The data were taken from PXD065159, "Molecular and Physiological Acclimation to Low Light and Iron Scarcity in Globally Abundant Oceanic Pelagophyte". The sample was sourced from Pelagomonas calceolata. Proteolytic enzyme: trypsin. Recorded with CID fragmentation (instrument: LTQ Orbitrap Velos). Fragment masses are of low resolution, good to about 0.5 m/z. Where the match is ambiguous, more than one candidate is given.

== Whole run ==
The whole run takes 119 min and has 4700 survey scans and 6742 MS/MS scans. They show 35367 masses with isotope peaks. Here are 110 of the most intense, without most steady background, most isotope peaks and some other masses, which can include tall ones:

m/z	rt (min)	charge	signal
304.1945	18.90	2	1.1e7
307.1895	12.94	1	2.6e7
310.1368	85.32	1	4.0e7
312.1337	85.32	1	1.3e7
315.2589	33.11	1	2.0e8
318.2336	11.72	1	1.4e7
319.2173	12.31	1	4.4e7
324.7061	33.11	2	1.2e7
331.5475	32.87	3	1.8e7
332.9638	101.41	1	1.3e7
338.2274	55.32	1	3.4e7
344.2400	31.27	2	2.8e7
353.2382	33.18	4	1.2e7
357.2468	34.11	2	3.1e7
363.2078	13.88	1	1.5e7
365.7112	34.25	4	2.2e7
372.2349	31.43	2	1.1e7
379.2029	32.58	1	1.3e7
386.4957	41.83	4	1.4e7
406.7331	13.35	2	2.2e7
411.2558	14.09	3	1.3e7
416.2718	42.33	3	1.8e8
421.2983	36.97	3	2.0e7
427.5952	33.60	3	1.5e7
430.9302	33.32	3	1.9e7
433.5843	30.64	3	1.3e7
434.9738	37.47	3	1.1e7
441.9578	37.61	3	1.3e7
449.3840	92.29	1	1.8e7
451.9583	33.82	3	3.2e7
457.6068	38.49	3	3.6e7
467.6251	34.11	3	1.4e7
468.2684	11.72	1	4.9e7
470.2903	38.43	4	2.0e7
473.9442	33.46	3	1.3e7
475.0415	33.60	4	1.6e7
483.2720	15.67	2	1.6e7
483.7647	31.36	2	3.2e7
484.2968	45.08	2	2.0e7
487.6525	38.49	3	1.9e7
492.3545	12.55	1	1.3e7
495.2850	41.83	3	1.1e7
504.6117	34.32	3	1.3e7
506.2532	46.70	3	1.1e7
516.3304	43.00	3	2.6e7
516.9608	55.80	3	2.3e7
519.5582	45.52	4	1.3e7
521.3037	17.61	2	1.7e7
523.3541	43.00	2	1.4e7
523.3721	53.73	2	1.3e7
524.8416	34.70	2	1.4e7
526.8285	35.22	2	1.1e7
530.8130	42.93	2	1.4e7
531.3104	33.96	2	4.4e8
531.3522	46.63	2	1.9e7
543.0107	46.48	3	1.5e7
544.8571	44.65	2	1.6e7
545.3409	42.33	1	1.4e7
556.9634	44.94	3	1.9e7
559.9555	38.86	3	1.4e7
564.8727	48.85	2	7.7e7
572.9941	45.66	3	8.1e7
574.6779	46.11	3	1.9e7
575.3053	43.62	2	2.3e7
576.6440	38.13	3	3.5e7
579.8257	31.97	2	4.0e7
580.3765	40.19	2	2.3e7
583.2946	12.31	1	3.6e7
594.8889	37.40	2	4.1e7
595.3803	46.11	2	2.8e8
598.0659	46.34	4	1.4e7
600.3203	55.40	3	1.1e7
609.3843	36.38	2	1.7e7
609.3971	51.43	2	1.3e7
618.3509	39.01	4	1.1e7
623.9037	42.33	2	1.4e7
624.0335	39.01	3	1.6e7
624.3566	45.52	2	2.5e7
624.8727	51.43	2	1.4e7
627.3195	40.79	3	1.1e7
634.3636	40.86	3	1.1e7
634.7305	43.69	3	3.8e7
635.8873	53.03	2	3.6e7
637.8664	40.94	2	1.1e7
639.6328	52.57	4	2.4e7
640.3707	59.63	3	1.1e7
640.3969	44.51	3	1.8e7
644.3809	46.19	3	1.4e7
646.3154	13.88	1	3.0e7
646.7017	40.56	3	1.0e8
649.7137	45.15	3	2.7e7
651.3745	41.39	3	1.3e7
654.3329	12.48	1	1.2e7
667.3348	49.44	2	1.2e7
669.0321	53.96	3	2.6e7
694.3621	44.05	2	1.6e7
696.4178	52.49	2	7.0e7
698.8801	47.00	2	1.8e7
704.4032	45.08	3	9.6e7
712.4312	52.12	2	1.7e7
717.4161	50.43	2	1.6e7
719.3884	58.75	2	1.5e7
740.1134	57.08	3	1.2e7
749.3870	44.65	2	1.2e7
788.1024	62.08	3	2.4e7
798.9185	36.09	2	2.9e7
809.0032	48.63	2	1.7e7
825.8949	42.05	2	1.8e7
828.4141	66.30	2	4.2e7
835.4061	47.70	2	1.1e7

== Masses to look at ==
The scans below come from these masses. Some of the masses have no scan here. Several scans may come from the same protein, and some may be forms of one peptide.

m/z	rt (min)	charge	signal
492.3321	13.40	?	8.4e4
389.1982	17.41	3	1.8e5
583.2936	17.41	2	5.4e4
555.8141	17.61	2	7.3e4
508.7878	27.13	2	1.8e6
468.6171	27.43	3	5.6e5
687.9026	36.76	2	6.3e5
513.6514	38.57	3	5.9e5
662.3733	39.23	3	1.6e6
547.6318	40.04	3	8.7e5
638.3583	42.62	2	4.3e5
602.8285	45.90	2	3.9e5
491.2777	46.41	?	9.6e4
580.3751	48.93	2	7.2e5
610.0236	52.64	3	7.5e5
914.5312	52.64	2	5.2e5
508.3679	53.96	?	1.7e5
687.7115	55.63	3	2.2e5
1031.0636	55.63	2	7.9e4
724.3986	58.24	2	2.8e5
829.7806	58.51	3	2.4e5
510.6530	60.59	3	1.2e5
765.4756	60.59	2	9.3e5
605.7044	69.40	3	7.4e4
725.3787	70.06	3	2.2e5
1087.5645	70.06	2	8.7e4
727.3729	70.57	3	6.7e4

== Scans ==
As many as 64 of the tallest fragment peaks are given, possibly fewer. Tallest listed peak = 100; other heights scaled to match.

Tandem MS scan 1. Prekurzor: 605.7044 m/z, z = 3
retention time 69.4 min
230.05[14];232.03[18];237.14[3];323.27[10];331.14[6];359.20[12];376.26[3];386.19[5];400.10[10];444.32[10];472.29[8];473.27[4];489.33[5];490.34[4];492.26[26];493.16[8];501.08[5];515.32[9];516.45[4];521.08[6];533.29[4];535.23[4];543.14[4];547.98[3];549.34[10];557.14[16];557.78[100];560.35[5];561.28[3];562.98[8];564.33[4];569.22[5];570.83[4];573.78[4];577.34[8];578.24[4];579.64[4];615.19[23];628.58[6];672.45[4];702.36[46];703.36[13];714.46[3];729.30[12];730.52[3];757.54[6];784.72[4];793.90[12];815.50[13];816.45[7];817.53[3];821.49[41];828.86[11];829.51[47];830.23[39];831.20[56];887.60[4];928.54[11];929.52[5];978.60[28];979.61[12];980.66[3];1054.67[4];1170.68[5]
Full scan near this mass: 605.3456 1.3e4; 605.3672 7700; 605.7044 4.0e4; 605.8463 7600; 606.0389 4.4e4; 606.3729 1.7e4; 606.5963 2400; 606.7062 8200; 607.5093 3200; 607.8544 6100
Fragment ions: 323.27: y3++, 331.14: a1, 359.20: b1, 444.32: y5++ or a2, 472.29: b2, 501.08: y6++, 515.32: y2-NH3, 516.45: y2-NH3 isotope, 557.78: y7++, 615.19: y8++, 672.45: y9++, 702.36: b4, 703.36: b4 isotope, 729.30: y10++, 757.54: y4-NH3, 815.50: b5, 816.45: b5 isotope, 821.49: b10++, 887.60: y5, 928.54: b6, 929.52: b6 isotope, 1170.68: b8
Ranking:
  (+229.16)-EIDDILLELK(+229.16)R | 99%
From: Helicase ATP-binding domain-containing protein (PCAL00307_LOCUS15020, A0A7S4A060)

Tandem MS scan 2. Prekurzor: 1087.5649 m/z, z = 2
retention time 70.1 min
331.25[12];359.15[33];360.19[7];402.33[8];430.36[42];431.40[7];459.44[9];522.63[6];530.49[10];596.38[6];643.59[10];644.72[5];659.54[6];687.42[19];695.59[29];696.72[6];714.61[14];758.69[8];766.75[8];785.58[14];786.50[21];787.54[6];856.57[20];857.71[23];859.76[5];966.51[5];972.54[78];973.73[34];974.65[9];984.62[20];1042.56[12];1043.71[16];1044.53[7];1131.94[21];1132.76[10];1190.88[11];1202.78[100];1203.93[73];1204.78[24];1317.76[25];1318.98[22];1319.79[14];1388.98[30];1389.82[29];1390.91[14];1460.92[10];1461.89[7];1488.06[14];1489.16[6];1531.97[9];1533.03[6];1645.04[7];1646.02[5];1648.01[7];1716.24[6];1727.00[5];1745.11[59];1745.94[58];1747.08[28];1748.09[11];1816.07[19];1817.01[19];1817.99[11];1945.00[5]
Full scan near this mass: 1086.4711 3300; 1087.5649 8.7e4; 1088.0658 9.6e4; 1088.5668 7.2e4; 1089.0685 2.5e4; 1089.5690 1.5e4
Fragment ions: 331.25: y3 or a1, 359.15: b1, 360.19: b1 isotope, 402.33: a2, 430.36: b2, 431.40: b2 isotope, 459.44: y5, 530.49: y6, 643.59: y7, 644.72: y7 isotope, 687.42: b4, 714.61: y8, 758.69: a5, 785.58: y9, 786.50: b5, 787.54: b5 isotope, 856.57: y10, 857.71: b6, 972.54: b7, 973.73: b7 isotope, 984.62: y11, 1043.71: b8, 1044.53: b8 isotope, 1190.88: b9, 1202.78: y13, 1203.93: y13 isotope, 1317.76: y14, 1388.98: y15, 1389.82: b11, 1390.91: b11 isotope, 1460.92: b12, 1461.89: b12 isotope, 1488.06: y16, 1489.16: y16 isotope, 1531.97: b13, 1533.03: b13 isotope, 1645.04: b14, 1646.02: b14 isotope, 1648.01: y17, 1727.00: y18-H2O, 1745.11: y18, 1745.94: y18 isotope, 1816.07: y19, 1817.01: y19 isotope
Ranking:
  (+229.16)-EAPC(+57.02)VADAFQAAALAAGVGR | 99%
From: Uncharacterized protein (PCAL00307_LOCUS22620, A0A7S4EDV8)

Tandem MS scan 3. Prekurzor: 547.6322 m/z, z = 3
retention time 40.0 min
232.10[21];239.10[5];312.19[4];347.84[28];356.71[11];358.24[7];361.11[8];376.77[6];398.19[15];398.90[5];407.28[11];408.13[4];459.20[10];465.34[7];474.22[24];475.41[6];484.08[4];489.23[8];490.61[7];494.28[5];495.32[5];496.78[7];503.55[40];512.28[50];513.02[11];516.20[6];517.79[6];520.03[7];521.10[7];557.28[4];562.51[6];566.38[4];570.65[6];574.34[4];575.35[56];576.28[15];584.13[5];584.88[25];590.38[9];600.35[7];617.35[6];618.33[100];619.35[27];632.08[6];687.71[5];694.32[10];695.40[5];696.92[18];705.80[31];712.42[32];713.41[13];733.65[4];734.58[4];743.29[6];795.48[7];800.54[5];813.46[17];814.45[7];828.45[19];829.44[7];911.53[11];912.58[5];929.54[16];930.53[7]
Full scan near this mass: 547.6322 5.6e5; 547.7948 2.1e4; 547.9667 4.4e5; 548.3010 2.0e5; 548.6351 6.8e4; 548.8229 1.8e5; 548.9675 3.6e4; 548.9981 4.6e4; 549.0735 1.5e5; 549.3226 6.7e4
Fragment ions: 232.10: y2, 347.84: y6-H2O++, 356.71: y6++, 361.11: y3, 398.19: y7-H2O++, 407.28: y7++, 465.34: b7++, 474.22: y4, 475.41: y4 isotope, 489.23: b3, 512.28: y9++, 557.28: y5-H2O, 575.35: y5, 576.28: y5 isotope, 590.38: a4, 600.35: b4-H2O, 618.33: b4, 619.35: b4 isotope, 694.32: y6-H2O, 705.80: b11++, 712.42: y6, 713.41: y6 isotope, 813.46: y7, 814.45: y7 isotope, 828.45: b6, 829.44: b6 isotope, 911.53: b7-H2O, 912.58: b7-H2O isotope, 929.54: b7, 930.53: b7 isotope
Ranking:
  (+229.16)-TGTEPLTHTIEGR | 99%
From: Uncharacterized protein (PECAL_4P25280, A0A8J2WZY5)

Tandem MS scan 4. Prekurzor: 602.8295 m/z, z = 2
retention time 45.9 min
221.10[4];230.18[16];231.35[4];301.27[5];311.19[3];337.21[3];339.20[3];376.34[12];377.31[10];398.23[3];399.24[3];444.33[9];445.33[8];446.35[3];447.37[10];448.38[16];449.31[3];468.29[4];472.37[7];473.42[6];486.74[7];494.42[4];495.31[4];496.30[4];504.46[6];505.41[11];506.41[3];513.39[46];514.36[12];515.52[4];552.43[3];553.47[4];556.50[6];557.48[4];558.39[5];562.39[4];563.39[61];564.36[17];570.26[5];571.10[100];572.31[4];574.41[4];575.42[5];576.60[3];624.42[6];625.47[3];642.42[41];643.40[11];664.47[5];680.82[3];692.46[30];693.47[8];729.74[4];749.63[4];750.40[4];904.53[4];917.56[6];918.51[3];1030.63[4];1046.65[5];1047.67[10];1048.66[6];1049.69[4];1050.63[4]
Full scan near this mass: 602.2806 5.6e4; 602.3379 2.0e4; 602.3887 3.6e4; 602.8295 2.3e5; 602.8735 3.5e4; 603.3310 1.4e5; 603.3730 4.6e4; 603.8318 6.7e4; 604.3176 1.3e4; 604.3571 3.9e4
Fragment ions: 301.27: b1, 448.38: b2, 449.31: b2 isotope, 513.39: y4, 514.36: y4 isotope, 563.39: b3, 564.36: b3 isotope, 624.42: y5-H2O, 642.42: y5, 643.40: y5 isotope, 664.47: a4, 692.46: b4, 693.47: b4 isotope, 904.53: y7, 917.56: b6, 918.51: b6 isotope, 1030.63: b7
Ranking:
  (+229.16)-AFDEPQLR | 99%
From: KOW domain-containing protein (PCAL00307_LOCUS3691, A0A7S3ZN29)

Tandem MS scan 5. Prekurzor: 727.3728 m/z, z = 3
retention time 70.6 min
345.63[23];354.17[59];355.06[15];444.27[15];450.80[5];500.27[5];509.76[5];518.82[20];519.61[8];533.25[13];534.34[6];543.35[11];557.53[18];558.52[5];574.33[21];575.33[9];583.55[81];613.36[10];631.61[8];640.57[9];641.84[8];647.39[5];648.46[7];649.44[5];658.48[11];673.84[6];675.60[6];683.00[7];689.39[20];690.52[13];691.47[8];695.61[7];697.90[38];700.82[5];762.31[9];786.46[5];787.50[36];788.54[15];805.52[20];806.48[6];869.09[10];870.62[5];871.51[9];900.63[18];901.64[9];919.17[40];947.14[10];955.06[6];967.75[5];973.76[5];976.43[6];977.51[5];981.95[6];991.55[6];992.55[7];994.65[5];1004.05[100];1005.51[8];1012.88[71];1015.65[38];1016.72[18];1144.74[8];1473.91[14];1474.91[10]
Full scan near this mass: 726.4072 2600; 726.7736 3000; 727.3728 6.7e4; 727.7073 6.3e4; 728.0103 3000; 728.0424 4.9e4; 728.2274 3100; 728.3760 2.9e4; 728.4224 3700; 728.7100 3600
Fragment ions: 354.17: y5++, 444.27: b2, 518.82: y8++, 543.35: y4-NH3, 557.53: b3, 558.52: b3 isotope, 583.55: y9++, 658.48: b4, 689.39: y5-H2O, 762.31: y12++, 787.50: b5, 788.54: b5 isotope, 805.52: y6-NH3, 806.48: y6-NH3 isotope, 869.09: y14++, 900.63: b6, 901.64: b6 isotope, 994.65: b15-H2O++, 1015.65: b7, 1016.72: b7 isotope, 1144.74: b8, 1473.91: b11, 1474.91: b11 isotope
Ranking:
  (+229.16)-DVLTEIDETLDFNRDR | 99%
From: Intraflagellar transport protein 80 homolog (PCAL00307_LOCUS12788, A0A7S4E941)

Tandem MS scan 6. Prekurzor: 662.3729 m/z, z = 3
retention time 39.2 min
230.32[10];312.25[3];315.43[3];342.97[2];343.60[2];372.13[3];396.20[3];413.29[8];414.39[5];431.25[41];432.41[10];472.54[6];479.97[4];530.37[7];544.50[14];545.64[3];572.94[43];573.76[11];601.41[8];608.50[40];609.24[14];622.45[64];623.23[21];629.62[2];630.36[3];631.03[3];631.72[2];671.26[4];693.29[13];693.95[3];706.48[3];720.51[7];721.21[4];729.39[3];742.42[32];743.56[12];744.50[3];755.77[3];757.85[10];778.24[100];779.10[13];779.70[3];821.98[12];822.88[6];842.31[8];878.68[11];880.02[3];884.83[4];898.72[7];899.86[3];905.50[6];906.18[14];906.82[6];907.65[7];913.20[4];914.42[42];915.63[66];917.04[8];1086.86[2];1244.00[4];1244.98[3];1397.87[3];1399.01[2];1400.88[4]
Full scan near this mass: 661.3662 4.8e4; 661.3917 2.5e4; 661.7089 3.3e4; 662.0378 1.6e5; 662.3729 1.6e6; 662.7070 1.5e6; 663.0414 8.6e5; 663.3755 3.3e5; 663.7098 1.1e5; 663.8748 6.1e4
Fragment ions: 315.43: a1, 413.29: y3-H2O, 431.25: y3, 432.41: y3 isotope, 479.97: b4++, 544.50: b5++, 572.94: b6++, 601.41: b3, 622.45: b7++, 693.29: y10++, 720.51: b9++, 742.42: y6, 743.56: y6 isotope, 757.85: y11++, 778.24: b10++, 821.98: y12++, 906.18: b12++
Ranking:
  (+229.16)-IEEK(+229.16)EGVPVDQQR | 99%
From: Ubiquitin-like domain-containing protein (PCAL00307_LOCUS10058, A0A7S3ZUP7)

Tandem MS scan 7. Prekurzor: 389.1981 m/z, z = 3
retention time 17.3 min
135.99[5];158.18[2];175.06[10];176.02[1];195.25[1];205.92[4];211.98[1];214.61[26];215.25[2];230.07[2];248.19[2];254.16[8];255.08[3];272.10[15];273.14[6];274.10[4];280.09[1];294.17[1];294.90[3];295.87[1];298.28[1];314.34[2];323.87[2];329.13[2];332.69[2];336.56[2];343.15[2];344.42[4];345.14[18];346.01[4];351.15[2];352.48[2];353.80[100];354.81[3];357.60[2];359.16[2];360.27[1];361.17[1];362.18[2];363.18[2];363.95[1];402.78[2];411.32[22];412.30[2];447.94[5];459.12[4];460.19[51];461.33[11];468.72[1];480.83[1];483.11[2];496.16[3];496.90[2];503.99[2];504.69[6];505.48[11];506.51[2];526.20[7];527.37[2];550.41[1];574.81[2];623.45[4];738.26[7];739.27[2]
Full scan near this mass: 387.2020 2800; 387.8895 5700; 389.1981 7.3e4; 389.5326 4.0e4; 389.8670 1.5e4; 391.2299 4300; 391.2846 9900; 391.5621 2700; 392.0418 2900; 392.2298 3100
Fragment ions: 135.99: imm(Y), 175.06: y1, 214.61: y3++, 254.16: y2-H2O, 272.10: y2, 345.14: b1, 353.80: y5++, 411.32: y6++, 460.19: b2, 461.33: b2 isotope, 496.16: b6++, 526.20: y4-NH3, 527.37: y4-NH3 isotope, 738.26: b4, 739.27: b4 isotope
Ranking:
  (+229.16)-DDYDRPR | 99%
From: RRM domain-containing protein (PECAL_1P25110, A0A8J2S8L0)

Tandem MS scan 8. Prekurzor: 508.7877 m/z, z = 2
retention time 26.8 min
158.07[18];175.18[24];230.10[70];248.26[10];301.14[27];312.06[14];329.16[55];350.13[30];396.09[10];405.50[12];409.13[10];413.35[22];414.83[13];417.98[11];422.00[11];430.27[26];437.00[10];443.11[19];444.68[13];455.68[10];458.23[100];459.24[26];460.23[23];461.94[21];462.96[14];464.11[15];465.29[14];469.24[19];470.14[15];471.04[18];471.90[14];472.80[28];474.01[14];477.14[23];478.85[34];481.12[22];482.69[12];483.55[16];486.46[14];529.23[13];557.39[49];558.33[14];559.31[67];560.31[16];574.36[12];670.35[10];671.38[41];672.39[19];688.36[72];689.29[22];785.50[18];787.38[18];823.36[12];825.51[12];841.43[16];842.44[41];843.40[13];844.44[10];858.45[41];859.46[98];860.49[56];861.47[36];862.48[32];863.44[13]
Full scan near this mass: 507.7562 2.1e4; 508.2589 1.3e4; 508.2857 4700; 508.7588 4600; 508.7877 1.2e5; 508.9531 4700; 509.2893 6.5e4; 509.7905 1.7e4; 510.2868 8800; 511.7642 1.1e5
Fragment ions: 158.07: y1-NH3, 175.18: y1, 329.16: b1, 430.27: a2, 458.23: b2, 459.24: b2 isotope, 460.23: y4, 557.39: b3, 558.33: b3 isotope, 559.31: y5, 560.31: y5 isotope, 670.35: y6-H2O, 671.38: b4, 672.39: b4 isotope, 688.36: y6, 689.29: y6 isotope, 785.50: b5, 842.44: b6, 843.40: b6 isotope
Ranking:
  (+229.16)-VEVNNGR | 99%
From: Plastid light harvesting protein (PCAL00307_LOCUS15840, A0A7S4A0Z1)

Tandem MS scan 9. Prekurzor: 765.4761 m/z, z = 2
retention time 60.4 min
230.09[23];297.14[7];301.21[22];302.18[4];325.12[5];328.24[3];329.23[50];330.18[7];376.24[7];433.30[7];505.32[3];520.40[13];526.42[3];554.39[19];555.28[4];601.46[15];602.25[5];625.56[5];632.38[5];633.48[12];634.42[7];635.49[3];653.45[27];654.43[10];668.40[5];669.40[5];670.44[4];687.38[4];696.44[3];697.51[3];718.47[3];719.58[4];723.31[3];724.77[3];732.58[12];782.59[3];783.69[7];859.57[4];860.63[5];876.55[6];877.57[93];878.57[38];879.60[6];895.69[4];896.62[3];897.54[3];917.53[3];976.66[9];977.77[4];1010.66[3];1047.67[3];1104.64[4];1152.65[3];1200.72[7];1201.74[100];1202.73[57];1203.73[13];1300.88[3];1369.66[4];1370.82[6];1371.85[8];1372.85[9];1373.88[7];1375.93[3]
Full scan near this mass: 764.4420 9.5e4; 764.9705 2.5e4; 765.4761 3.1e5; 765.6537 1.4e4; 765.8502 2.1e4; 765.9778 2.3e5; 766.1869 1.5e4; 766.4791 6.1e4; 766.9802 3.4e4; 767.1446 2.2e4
Fragment ions: 301.21: a1, 329.23: b1, 376.24: y1, 433.30: y2, 520.40: y3, 526.42: a4, 554.39: b4, 555.28: b4 isotope, 601.46: y10++, 633.48: y4, 653.45: b5, 654.43: b5 isotope, 732.58: b6-H2O, 859.57: y6-H2O, 860.63: y6-NH3, 877.57: y6, 878.57: y6 isotope, 897.54: b7, 976.66: y7, 977.77: y7 isotope, 1010.66: b8, 1047.67: y8, 1104.64: y9, 1201.74: y10, 1202.73: y10 isotope
Ranking:
  (+229.16)-VPGAVPFLSGK(+229.16) | 99%
From: Plastid light harvesting protein (PCAL00307_LOCUS15840, A0A7S4A0Z1)

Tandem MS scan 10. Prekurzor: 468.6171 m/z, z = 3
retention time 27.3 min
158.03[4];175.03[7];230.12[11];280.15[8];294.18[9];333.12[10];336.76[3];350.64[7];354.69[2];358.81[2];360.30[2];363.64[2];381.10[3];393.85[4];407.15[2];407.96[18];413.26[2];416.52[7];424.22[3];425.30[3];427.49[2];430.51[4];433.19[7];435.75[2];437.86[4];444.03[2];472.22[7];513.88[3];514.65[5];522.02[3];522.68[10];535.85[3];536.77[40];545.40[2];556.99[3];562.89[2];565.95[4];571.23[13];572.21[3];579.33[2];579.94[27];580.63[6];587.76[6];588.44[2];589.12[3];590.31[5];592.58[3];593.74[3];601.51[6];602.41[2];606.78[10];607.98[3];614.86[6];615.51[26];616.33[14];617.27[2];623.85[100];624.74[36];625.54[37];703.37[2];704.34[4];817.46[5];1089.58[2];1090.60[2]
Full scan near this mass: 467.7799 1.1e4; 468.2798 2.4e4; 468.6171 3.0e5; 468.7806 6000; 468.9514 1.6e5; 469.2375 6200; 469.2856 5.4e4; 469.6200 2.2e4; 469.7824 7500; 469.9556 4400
Fragment ions: 175.03: y1, 294.18: b1++, 333.12: y3, 407.96: b3++, 536.77: b5++, 571.23: b6-H2O++ or b6-NH3++, 579.94: b6++, 590.31: y5, 606.78: b7-H2O++ or b7-NH3++, 615.51: b7++, 704.34: y6, 817.46: y7
Ranking:
  (+229.16)-K(+229.16)LNQESAR | 99%
From: KOW domain-containing protein (PCAL00307_LOCUS3691, A0A7S3ZN29)

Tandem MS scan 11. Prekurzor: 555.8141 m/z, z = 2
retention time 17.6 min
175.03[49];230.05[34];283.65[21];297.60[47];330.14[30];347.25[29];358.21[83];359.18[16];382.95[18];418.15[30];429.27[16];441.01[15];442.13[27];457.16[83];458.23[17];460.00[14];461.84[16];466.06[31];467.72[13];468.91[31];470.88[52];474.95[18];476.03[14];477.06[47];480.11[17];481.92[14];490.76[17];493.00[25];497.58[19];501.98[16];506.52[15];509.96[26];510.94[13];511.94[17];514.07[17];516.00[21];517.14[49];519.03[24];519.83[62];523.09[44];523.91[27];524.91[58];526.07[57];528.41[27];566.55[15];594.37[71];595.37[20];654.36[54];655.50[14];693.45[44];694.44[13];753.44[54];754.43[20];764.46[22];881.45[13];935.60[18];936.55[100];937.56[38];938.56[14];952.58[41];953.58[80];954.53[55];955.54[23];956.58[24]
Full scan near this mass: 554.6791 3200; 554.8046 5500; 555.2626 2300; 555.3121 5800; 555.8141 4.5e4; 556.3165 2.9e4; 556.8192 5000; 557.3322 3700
Fragment ions: 175.03: y1, 330.14: a1, 347.25: y3, 358.21: b1, 359.18: b1 isotope, 418.15: y4, 429.27: a2, 457.16: b2, 458.23: b2 isotope, 468.91: b7++, 517.14: y5, 594.37: b3, 595.37: b3 isotope, 654.36: y6, 655.50: y6 isotope, 693.45: b4, 694.44: b4 isotope, 753.44: y7, 754.43: y7 isotope, 764.46: b5, 936.55: b7, 937.56: b7 isotope
Ranking:
  (+229.16)-QVHVAGDR | 99%
From: KOW domain-containing protein (PCAL00307_LOCUS3691, A0A7S3ZN29)

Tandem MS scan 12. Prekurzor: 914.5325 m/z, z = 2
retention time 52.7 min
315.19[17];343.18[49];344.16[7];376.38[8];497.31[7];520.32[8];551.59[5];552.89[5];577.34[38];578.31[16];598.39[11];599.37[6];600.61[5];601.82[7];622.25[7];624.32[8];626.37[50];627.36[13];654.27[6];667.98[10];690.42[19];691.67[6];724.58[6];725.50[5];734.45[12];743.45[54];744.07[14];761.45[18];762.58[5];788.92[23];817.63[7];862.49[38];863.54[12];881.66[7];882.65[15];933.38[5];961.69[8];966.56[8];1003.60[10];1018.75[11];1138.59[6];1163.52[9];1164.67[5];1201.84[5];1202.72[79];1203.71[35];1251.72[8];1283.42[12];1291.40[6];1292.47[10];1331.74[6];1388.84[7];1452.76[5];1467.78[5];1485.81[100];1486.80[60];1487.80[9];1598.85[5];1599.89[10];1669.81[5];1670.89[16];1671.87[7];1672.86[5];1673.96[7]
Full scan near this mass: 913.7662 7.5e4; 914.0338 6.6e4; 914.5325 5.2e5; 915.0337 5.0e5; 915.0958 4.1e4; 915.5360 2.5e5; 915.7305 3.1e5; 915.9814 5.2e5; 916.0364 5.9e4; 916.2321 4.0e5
Fragment ions: 315.19: a1, 343.18: b1, 376.38: y1, 497.31: b3, 520.32: y3, 577.34: y4, 578.31: y4 isotope, 598.39: a4, 601.82: y11++, 626.37: b4, 627.36: b4 isotope, 690.42: y5, 734.45: y14-H2O++, 743.45: y14++ or y6-H2O, 761.45: y6, 762.58: y6 isotope, 862.49: y7, 863.54: y7 isotope, 961.69: y8, 966.56: b8, 1018.75: y9, 1138.59: b10, 1202.72: y11, 1203.71: y11 isotope, 1251.72: b11, 1331.74: y12, 1388.84: y13, 1452.76: b14, 1467.78: y14-H2O, 1485.81: y14, 1486.80: y14 isotope
Ranking:
  (+229.16)-LPGEPSGVTALGGSK(+229.16) | 99%
From: Photosynthesis system II assembly factor Ycf48/Hcf136-like domain-containing protein (PCAL00307_LOCUS17800, A0A7S4A3E8)

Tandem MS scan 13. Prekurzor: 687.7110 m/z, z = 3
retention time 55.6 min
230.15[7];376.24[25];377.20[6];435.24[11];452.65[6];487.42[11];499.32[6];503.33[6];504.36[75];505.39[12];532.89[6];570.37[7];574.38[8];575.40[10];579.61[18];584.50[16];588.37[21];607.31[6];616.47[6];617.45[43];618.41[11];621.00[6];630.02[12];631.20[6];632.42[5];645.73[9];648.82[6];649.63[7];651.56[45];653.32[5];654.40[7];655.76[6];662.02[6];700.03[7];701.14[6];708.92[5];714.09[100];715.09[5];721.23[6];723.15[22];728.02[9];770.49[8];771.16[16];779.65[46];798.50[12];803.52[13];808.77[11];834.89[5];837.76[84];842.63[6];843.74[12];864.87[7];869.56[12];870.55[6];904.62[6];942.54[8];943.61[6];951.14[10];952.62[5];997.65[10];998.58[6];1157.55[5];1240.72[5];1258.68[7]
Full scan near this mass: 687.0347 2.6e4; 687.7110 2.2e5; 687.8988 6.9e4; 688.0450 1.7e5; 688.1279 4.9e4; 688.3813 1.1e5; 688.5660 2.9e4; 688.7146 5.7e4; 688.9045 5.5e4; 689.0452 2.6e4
Fragment ions: 376.24: y1, 377.20: y1 isotope, 435.24: b7++, 487.42: b3 or y2-NH3, 499.32: b8++, 504.36: y2, 505.39: y2 isotope, 532.89: y6++, 579.61: b9++, 588.37: b4, 617.45: y3, 618.41: y3 isotope, 621.00: b10-H2O++, 630.02: b10++, 714.09: b11-H2O++, 723.15: b11++, 779.65: b12++, 798.50: b6, 803.52: y4, 843.74: b13++, 869.56: b7, 870.55: b7 isotope, 904.62: y5, 997.65: b8, 998.58: b8 isotope, 1157.55: b9, 1240.72: b10-H2O, 1258.68: b10
Ranking:
  (+229.16)-EGATPLAQC(+57.02)TWIQK(+229.16) | 99%
From: Helicase ATP-binding domain-containing protein (PCAL00307_LOCUS15020, A0A7S4A060)

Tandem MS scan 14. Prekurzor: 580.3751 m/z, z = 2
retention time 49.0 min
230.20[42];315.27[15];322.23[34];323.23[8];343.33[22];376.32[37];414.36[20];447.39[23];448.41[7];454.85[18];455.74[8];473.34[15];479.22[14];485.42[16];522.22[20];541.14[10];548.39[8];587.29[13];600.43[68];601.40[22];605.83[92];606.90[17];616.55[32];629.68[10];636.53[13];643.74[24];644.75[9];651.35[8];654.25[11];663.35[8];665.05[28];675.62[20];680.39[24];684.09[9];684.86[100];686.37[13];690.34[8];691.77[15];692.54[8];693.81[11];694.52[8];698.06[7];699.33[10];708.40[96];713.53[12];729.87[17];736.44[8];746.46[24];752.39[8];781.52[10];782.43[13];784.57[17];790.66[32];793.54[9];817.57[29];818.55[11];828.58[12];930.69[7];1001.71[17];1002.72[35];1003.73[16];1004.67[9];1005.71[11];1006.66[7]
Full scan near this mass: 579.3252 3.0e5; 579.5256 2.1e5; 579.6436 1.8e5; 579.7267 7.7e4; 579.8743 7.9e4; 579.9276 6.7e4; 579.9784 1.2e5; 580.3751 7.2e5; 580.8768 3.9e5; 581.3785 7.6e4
Fragment ions: 315.27: a1, 343.33: b1, 376.32: y1, 414.36: b2, 447.39: y2, 448.41: y2 isotope, 485.42: b3, 600.43: b4, 601.40: b4 isotope, 675.62: y4, 713.53: b5, 746.46: y5, 784.57: b6, 817.57: y6, 818.55: y6 isotope
Ranking:
  (+229.16)-LAADLAK(+229.16) | 90%
From: AAA+ ATPase domain-containing protein (PECAL_5P16790, A0A8J2SXL4)

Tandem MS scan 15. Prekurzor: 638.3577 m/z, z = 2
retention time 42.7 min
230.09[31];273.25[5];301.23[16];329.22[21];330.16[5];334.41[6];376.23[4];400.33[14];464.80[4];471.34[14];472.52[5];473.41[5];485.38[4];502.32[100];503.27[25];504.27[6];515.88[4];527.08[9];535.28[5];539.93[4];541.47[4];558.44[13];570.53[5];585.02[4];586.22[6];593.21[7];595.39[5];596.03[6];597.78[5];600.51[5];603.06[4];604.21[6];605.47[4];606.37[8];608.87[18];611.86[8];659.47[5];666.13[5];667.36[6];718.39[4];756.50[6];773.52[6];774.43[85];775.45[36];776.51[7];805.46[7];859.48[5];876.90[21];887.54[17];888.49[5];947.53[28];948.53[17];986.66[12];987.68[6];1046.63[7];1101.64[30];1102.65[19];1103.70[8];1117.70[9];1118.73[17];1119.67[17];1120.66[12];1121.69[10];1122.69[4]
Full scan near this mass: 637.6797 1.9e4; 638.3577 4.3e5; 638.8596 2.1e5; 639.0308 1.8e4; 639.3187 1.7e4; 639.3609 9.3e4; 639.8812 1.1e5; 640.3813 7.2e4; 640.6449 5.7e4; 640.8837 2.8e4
Fragment ions: 273.25: y2-NH3, 301.23: a1, 329.22: b1, 400.33: b2, 471.34: b3, 472.52: b3 isotope, 485.38: y4-NH3, 502.32: y4, 503.27: y4 isotope, 558.44: b4, 659.47: b5, 718.39: y6, 756.50: b6-H2O, 774.43: b6, 775.45: b6 isotope, 805.46: y7, 887.54: b7, 888.49: b7 isotope, 947.53: y9, 948.53: y9 isotope, 986.66: b8, 987.68: b8 isotope, 1101.64: b9, 1102.65: b9 isotope
Ranking:
  (+229.16)-VAASTDLVDR | 99%
From: Serine aminopeptidase S33 domain-containing protein (PCAL00307_LOCUS20679, A0A7S4A6D7)

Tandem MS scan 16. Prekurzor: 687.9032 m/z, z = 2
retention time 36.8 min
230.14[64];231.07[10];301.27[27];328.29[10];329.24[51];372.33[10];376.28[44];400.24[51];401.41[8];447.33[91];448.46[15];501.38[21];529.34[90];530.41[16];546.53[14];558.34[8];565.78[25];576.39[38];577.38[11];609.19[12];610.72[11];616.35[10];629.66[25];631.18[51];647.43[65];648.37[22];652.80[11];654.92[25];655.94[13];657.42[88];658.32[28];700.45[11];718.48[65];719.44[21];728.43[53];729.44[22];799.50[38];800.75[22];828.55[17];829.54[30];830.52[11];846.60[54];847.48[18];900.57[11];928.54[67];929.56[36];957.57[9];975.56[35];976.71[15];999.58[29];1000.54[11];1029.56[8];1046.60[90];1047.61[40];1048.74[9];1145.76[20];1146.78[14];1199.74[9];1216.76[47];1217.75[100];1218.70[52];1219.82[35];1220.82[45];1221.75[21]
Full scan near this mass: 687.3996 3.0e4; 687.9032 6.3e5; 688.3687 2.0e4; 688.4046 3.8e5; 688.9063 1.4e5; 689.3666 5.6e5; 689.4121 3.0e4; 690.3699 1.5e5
Fragment ions: 301.27: a1, 329.24: b1, 372.33: a2, 376.28: y1, 400.24: b2, 401.41: b2 isotope, 447.33: y2, 448.46: y2 isotope, 501.38: a3, 529.34: b3, 530.41: b3 isotope, 558.34: y3-H2O, 576.39: y3, 577.38: y3 isotope, 647.43: y4, 648.37: y4 isotope, 657.42: b4, 658.32: b4 isotope, 700.45: y5-H2O or a5, 718.48: y5, 719.44: y5 isotope, 728.43: b5, 729.44: b5 isotope, 799.50: b6, 828.55: y6-H2O, 846.60: y6, 847.48: y6 isotope, 900.57: a7, 928.54: b7, 929.56: b7 isotope, 957.57: y7-H2O, 975.56: y7, 976.71: y7 isotope, 999.58: b8, 1000.54: b8 isotope, 1029.56: y8-NH3, 1046.60: y8, 1047.61: y8 isotope
Ranking:
  (+229.16)-VAEQAAEAK(+229.16) | 99%
From: Helicase ATP-binding domain-containing protein (PCAL00307_LOCUS15020, A0A7S4A060)

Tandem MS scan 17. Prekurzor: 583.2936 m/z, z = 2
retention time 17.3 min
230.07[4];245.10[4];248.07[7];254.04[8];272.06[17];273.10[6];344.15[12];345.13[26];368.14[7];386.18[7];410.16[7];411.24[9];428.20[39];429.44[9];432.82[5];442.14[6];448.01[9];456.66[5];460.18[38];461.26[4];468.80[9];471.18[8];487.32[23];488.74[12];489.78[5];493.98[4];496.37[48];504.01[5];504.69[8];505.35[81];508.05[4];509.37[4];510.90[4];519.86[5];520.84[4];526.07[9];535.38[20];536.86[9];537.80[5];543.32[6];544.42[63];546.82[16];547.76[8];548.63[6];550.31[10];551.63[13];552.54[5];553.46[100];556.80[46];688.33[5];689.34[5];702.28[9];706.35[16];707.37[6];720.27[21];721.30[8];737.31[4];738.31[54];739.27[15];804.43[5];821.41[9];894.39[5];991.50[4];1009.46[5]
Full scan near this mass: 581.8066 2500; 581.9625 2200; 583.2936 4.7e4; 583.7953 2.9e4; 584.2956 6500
Same neutral mass as scan 7, at another charge and at about the same time. Shared peaks include that scan's b1, b2, b4, b6++ and y2.
Fragment ions: 254.04: y2-H2O, 272.06: y2, 345.13: b1, 410.16: y3-H2O, 411.24: y3-NH3 or y6++, 428.20: y3, 442.14: b2-H2O, 460.18: b2, 461.26: b2 isotope, 496.37: b6++, 543.32: y4, 688.33: y5-H2O, 706.35: y5, 707.37: y5 isotope, 720.27: b4-H2O, 721.30: b4-H2O isotope, 738.31: b4, 739.27: b4 isotope, 821.41: y6, 894.39: b5, 991.50: b6
Ranking:
  (+229.16)-DDYDRPR | 99%
From: RRM domain-containing protein (PECAL_1P25110, A0A8J2S8L0)

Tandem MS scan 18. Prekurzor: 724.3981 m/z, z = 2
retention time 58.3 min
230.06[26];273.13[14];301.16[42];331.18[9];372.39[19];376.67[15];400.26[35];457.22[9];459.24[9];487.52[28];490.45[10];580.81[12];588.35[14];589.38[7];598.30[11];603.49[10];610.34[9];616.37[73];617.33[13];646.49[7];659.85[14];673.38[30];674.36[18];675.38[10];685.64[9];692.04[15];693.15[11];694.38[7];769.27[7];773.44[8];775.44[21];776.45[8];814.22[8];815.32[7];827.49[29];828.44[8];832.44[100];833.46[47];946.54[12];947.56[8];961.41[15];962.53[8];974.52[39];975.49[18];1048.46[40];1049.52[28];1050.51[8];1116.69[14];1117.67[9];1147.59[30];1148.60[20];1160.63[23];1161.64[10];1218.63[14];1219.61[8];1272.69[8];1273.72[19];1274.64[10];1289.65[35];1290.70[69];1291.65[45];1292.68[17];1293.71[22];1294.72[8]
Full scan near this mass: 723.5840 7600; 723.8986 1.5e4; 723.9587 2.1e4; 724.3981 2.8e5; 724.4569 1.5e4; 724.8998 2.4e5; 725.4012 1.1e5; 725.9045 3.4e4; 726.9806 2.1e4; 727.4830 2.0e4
Fragment ions: 273.13: a1, 301.16: b1, 372.39: a2, 400.26: b2, 457.22: y3-NH3, 459.24: a3, 588.35: a4, 598.30: b4-H2O, 616.37: b4, 617.33: b4 isotope, 673.38: b5, 775.44: y6, 776.45: y6 isotope, 827.49: b7, 828.44: b7 isotope, 832.44: y7, 833.46: y7 isotope, 946.54: a8, 961.41: y8, 962.53: y8 isotope, 974.52: b8, 975.49: b8 isotope, 1048.46: y9, 1049.52: y9 isotope, 1147.59: y10, 1148.60: y10 isotope, 1160.63: b9, 1161.64: b9 isotope, 1273.72: b10, 1274.64: b10 isotope
Ranking:
  (+229.16)-AVSEGPGFWIR | 99%
From: AAA+ ATPase domain-containing protein (PECAL_5P16790, A0A8J2SXL4)

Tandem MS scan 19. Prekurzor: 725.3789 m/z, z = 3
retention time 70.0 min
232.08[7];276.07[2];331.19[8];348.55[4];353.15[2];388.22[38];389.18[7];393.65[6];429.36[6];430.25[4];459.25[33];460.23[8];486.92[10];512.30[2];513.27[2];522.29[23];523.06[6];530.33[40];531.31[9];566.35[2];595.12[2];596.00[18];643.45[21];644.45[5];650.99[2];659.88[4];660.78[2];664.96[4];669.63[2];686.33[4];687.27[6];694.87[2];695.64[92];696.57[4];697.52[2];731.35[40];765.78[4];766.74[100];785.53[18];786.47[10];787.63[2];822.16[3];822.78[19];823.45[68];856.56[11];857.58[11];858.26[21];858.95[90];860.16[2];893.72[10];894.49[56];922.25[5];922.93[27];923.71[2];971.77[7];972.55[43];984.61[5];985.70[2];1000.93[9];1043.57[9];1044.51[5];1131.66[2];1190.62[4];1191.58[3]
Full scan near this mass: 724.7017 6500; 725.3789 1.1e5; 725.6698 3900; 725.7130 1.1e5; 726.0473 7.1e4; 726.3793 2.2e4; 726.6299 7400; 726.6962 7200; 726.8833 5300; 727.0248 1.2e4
Same neutral mass as scan 2, at another charge and at about the same time. Shared peaks include scan 2's b8, b9, y5, y6, y7, y9, y10 and y11.
Fragment ions: 232.08: y2, 388.22: y4, 389.18: y4 isotope, 459.25: y5, 460.23: y5 isotope, 486.92: b7++, 522.29: b8++, 530.33: y6, 531.31: y6 isotope, 566.35: y12++, 596.00: b9++, 643.45: y7, 644.45: y7 isotope, 687.27: b4, 694.87: y15++, 695.64: b11++, 731.35: b12++, 766.74: b13++, 785.53: y9, 822.78: b14++, 856.56: y10, 858.26: b15++, 922.93: b17++, 972.55: b7, 984.61: y11, 985.70: y11 isotope, 1000.93: b19++, 1043.57: b8, 1044.51: b8 isotope, 1131.66: y12, 1190.62: b9, 1191.58: b9 isotope
Ranking:
  (+229.16)-EAPC(+57.02)VADAFQAAALAAGVGR | 99%
From: Uncharacterized protein (PCAL00307_LOCUS22620, A0A7S4EDV8)

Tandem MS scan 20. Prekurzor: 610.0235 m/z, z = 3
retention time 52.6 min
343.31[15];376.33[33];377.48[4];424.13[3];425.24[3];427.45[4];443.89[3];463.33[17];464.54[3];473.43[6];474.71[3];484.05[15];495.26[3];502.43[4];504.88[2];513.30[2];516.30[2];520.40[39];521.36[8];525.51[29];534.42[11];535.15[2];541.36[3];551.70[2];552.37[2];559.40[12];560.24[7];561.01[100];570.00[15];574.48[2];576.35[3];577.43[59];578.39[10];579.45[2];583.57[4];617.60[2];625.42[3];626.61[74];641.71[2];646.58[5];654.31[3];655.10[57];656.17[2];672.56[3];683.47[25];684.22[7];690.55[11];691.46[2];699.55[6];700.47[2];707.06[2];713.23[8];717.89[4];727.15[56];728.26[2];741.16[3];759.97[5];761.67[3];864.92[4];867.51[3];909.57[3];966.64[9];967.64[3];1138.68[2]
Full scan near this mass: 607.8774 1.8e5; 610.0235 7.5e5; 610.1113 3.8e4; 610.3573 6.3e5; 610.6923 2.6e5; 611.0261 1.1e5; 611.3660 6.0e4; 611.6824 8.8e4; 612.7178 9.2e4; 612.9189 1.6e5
The same neutral mass as scan 12, at another charge and at about the same time. Recurring here: scan 12's b1, b8, b10, y1, y3, y4, y5 and y6.
Fragment ions: 343.31: b1, 376.33: y1, 377.48: y1 isotope, 463.33: y2, 484.05: b8++, 502.43: y3-H2O, 520.40: y3, 521.36: y3 isotope, 525.51: b9-H2O++, 534.42: b9++, 559.40: y4-H2O, 561.01: b10-H2O++, 570.00: b10++, 577.43: y4, 578.39: y4 isotope, 626.61: b11++, 655.10: b12++, 672.56: y5-H2O, 683.47: b13++, 690.55: y5, 691.46: y5 isotope, 727.15: b14++, 761.67: y6, 867.51: b7, 966.64: b8, 967.64: b8 isotope, 1138.68: b10
Ranking:
  (+229.16)-LPGEPSGVTALGGSK(+229.16) | 99%
From: Photosynthesis system II assembly factor Ycf48/Hcf136-like domain-containing protein (PCAL00307_LOCUS17800, A0A7S4A3E8)

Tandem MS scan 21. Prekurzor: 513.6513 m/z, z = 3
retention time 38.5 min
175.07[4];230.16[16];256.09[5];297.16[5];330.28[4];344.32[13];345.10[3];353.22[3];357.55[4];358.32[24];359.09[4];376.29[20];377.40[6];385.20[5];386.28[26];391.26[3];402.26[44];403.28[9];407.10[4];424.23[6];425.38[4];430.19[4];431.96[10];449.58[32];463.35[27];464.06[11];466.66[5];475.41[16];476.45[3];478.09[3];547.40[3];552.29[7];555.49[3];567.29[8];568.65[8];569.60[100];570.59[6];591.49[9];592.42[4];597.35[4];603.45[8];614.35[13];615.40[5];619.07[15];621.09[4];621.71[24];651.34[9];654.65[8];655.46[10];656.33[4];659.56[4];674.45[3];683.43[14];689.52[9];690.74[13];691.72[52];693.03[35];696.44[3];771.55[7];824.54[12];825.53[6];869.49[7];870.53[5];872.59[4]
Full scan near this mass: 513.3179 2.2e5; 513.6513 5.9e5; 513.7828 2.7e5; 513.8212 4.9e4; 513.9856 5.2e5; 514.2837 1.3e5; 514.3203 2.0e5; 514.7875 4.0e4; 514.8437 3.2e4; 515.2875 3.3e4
Fragment ions: 175.07: y1, 330.28: a1, 358.32: b1, 402.26: y4, 403.28: y4 isotope, 463.35: b4++, 569.60: b6++, 591.49: y9++, 614.35: y6, 615.40: y6 isotope, 619.07: b7++, 654.65: b8++, 824.54: y8, 825.53: y8 isotope
Ranking:
  (+229.16)-QK(+229.16)PIPDVAGR | 90%
From: AAA+ ATPase domain-containing protein (PECAL_5P16790, A0A8J2SXL4)

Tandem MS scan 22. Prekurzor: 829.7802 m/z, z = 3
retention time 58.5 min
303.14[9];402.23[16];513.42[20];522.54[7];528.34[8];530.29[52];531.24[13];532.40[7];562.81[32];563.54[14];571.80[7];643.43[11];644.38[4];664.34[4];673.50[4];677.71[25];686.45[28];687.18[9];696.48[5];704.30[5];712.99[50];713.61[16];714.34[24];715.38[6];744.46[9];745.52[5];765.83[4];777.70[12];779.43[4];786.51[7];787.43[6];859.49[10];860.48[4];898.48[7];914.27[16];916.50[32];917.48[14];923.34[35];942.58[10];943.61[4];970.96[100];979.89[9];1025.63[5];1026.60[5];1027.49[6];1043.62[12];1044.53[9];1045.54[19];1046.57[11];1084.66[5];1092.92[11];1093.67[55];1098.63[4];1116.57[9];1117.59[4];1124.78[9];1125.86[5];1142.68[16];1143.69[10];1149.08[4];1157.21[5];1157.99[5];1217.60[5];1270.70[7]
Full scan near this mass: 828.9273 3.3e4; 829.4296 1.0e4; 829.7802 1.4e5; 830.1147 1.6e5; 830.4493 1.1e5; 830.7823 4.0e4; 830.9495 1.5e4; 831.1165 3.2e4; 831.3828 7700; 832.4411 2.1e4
Fragment ions: 303.14: y2, 402.23: y3, 528.34: b3, 530.29: y4, 531.24: y4 isotope, 643.43: y5, 644.38: y5 isotope, 664.34: y12-H2O++, 673.50: y12++, 686.45: b11++ or a5, 696.48: b5-H2O, 712.99: b12-H2O++, 744.46: y6, 745.52: y6 isotope, 777.70: b13-H2O++, 786.51: b13++, 859.49: y7, 860.48: y7 isotope, 898.48: y8-H2O, 914.27: b16-H2O++, 916.50: y8, 917.48: y8 isotope, 923.34: b16++, 942.58: b7, 943.61: b7 isotope, 1025.63: b8-H2O, 1027.49: y9-H2O, 1043.62: b8, 1044.53: b8 isotope, 1045.54: y9, 1046.57: y9 isotope, 1092.92: b19++, 1098.63: y10-H2O, 1116.57: y10, 1117.59: y10 isotope, 1142.68: b9, 1143.69: b9 isotope, 1157.21: b20++, 1217.60: y11, 1270.70: b10
Ranking:
  (+229.16)-QAVSVVETVQTAEGDTIQVQR | 99%
From: ATP-dependent RNA helicase (PCAL00307_LOCUS14197, A0A7S4E9T9)

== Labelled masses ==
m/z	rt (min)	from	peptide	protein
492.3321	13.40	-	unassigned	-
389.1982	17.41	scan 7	(+229.16)-DDYDRPR	RRM domain-containing protein (A0A8J2S8L0)
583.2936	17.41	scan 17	(+229.16)-DDYDRPR	RRM domain-containing protein (A0A8J2S8L0)
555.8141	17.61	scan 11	(+229.16)-QVHVAGDR	KOW domain-containing protein (A0A7S3ZN29)
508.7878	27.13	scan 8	(+229.16)-VEVNNGR	Plastid light harvesting protein (A0A7S4A0Z1)
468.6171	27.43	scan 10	(+229.16)-K(+229.16)LNQESAR	KOW domain-containing protein (A0A7S3ZN29)
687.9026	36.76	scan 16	(+229.16)-VAEQAAEAK(+229.16)	Helicase ATP-binding domain-containing protein (A0A7S4A060)
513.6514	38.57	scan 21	(+229.16)-QK(+229.16)PIPDVAGR	AAA+ ATPase domain-containing protein (A0A8J2SXL4)
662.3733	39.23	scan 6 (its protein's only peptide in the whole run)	(+229.16)-IEEK(+229.16)EGVPVDQQR	Ubiquitin-like domain-containing protein (A0A7S3ZUP7) (rests on one peptide)
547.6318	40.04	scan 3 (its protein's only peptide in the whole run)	(+229.16)-TGTEPLTHTIEGR	Uncharacterized protein (A0A8J2WZY5) (rests on one peptide)
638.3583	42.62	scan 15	(+229.16)-VAASTDLVDR	Serine aminopeptidase S33 domain-containing protein (A0A7S4A6D7)
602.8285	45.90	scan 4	(+229.16)-AFDEPQLR	KOW domain-containing protein (A0A7S3ZN29)
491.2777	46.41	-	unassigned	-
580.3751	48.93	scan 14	(+229.16)-LAADLAK(+229.16)	AAA+ ATPase domain-containing protein (A0A8J2SXL4)
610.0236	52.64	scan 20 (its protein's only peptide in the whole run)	(+229.16)-LPGEPSGVTALGGSK(+229.16)	Photosynthesis system II assembly factor Ycf48/Hcf136-like domain-containing protein (A0A7S4A3E8) (rests on one peptide)
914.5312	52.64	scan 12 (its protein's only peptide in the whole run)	(+229.16)-LPGEPSGVTALGGSK(+229.16)	Photosynthesis system II assembly factor Ycf48/Hcf136-like domain-containing protein (A0A7S4A3E8) (rests on one peptide)
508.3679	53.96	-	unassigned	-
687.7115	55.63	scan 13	(+229.16)-EGATPLAQC(+57.02)TWIQK(+229.16)	Helicase ATP-binding domain-containing protein (A0A7S4A060)
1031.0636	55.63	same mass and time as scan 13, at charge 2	(+229.16)-EGATPLAQC(+57.02)TWIQK(+229.16)	Helicase ATP-binding domain-containing protein (A0A7S4A060)
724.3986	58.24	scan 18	(+229.16)-AVSEGPGFWIR	AAA+ ATPase domain-containing protein (A0A8J2SXL4)
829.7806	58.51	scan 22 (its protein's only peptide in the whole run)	(+229.16)-QAVSVVETVQTAEGDTIQVQR	ATP-dependent RNA helicase (A0A7S4E9T9) (rests on one peptide)
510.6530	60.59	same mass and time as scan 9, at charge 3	(+229.16)-VPGAVPFLSGK(+229.16)	Plastid light harvesting protein (A0A7S4A0Z1)
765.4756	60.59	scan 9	(+229.16)-VPGAVPFLSGK(+229.16)	Plastid light harvesting protein (A0A7S4A0Z1)
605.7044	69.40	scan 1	(+229.16)-EIDDILLELK(+229.16)R	Helicase ATP-binding domain-containing protein (A0A7S4A060)
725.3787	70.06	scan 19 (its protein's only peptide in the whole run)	(+229.16)-EAPC(+57.02)VADAFQAAALAAGVGR	Uncharacterized protein (A0A7S4EDV8) (rests on one peptide)
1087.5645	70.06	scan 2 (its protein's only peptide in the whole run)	(+229.16)-EAPC(+57.02)VADAFQAAALAAGVGR	Uncharacterized protein (A0A7S4EDV8) (rests on one peptide)
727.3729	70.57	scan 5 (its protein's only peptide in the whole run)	(+229.16)-DVLTEIDETLDFNRDR	Intraflagellar transport protein 80 homolog (A0A7S4E941) (rests on one peptide)

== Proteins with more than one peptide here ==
- Scans 1, 13 and 16: 3 peptides of Helicase ATP-binding domain-containing protein (PCAL00307_LOCUS15020, A0A7S4A060). These scans cover residues 27-35, 705-715 and 990-1003 of its 1158 residues.
- Scans 4, 10 and 11: 3 peptides of KOW domain-containing protein (PCAL00307_LOCUS3691, A0A7S3ZN29). These scans cover residues 504-511, 636-643 and 706-713 of its 1071 residues.
- Scans 8 and 9: 2 peptides of Plastid light harvesting protein (PCAL00307_LOCUS15840, A0A7S4A0Z1). These scans cover residues 208-214 and 229-239 of its 262 residues.
- Scans 14, 18 and 21: 3 peptides of AAA+ ATPase domain-containing protein (PECAL_5P16790, A0A8J2SXL4). These scans cover residues 108-118, 305-314 and 446-452 of its 878 residues.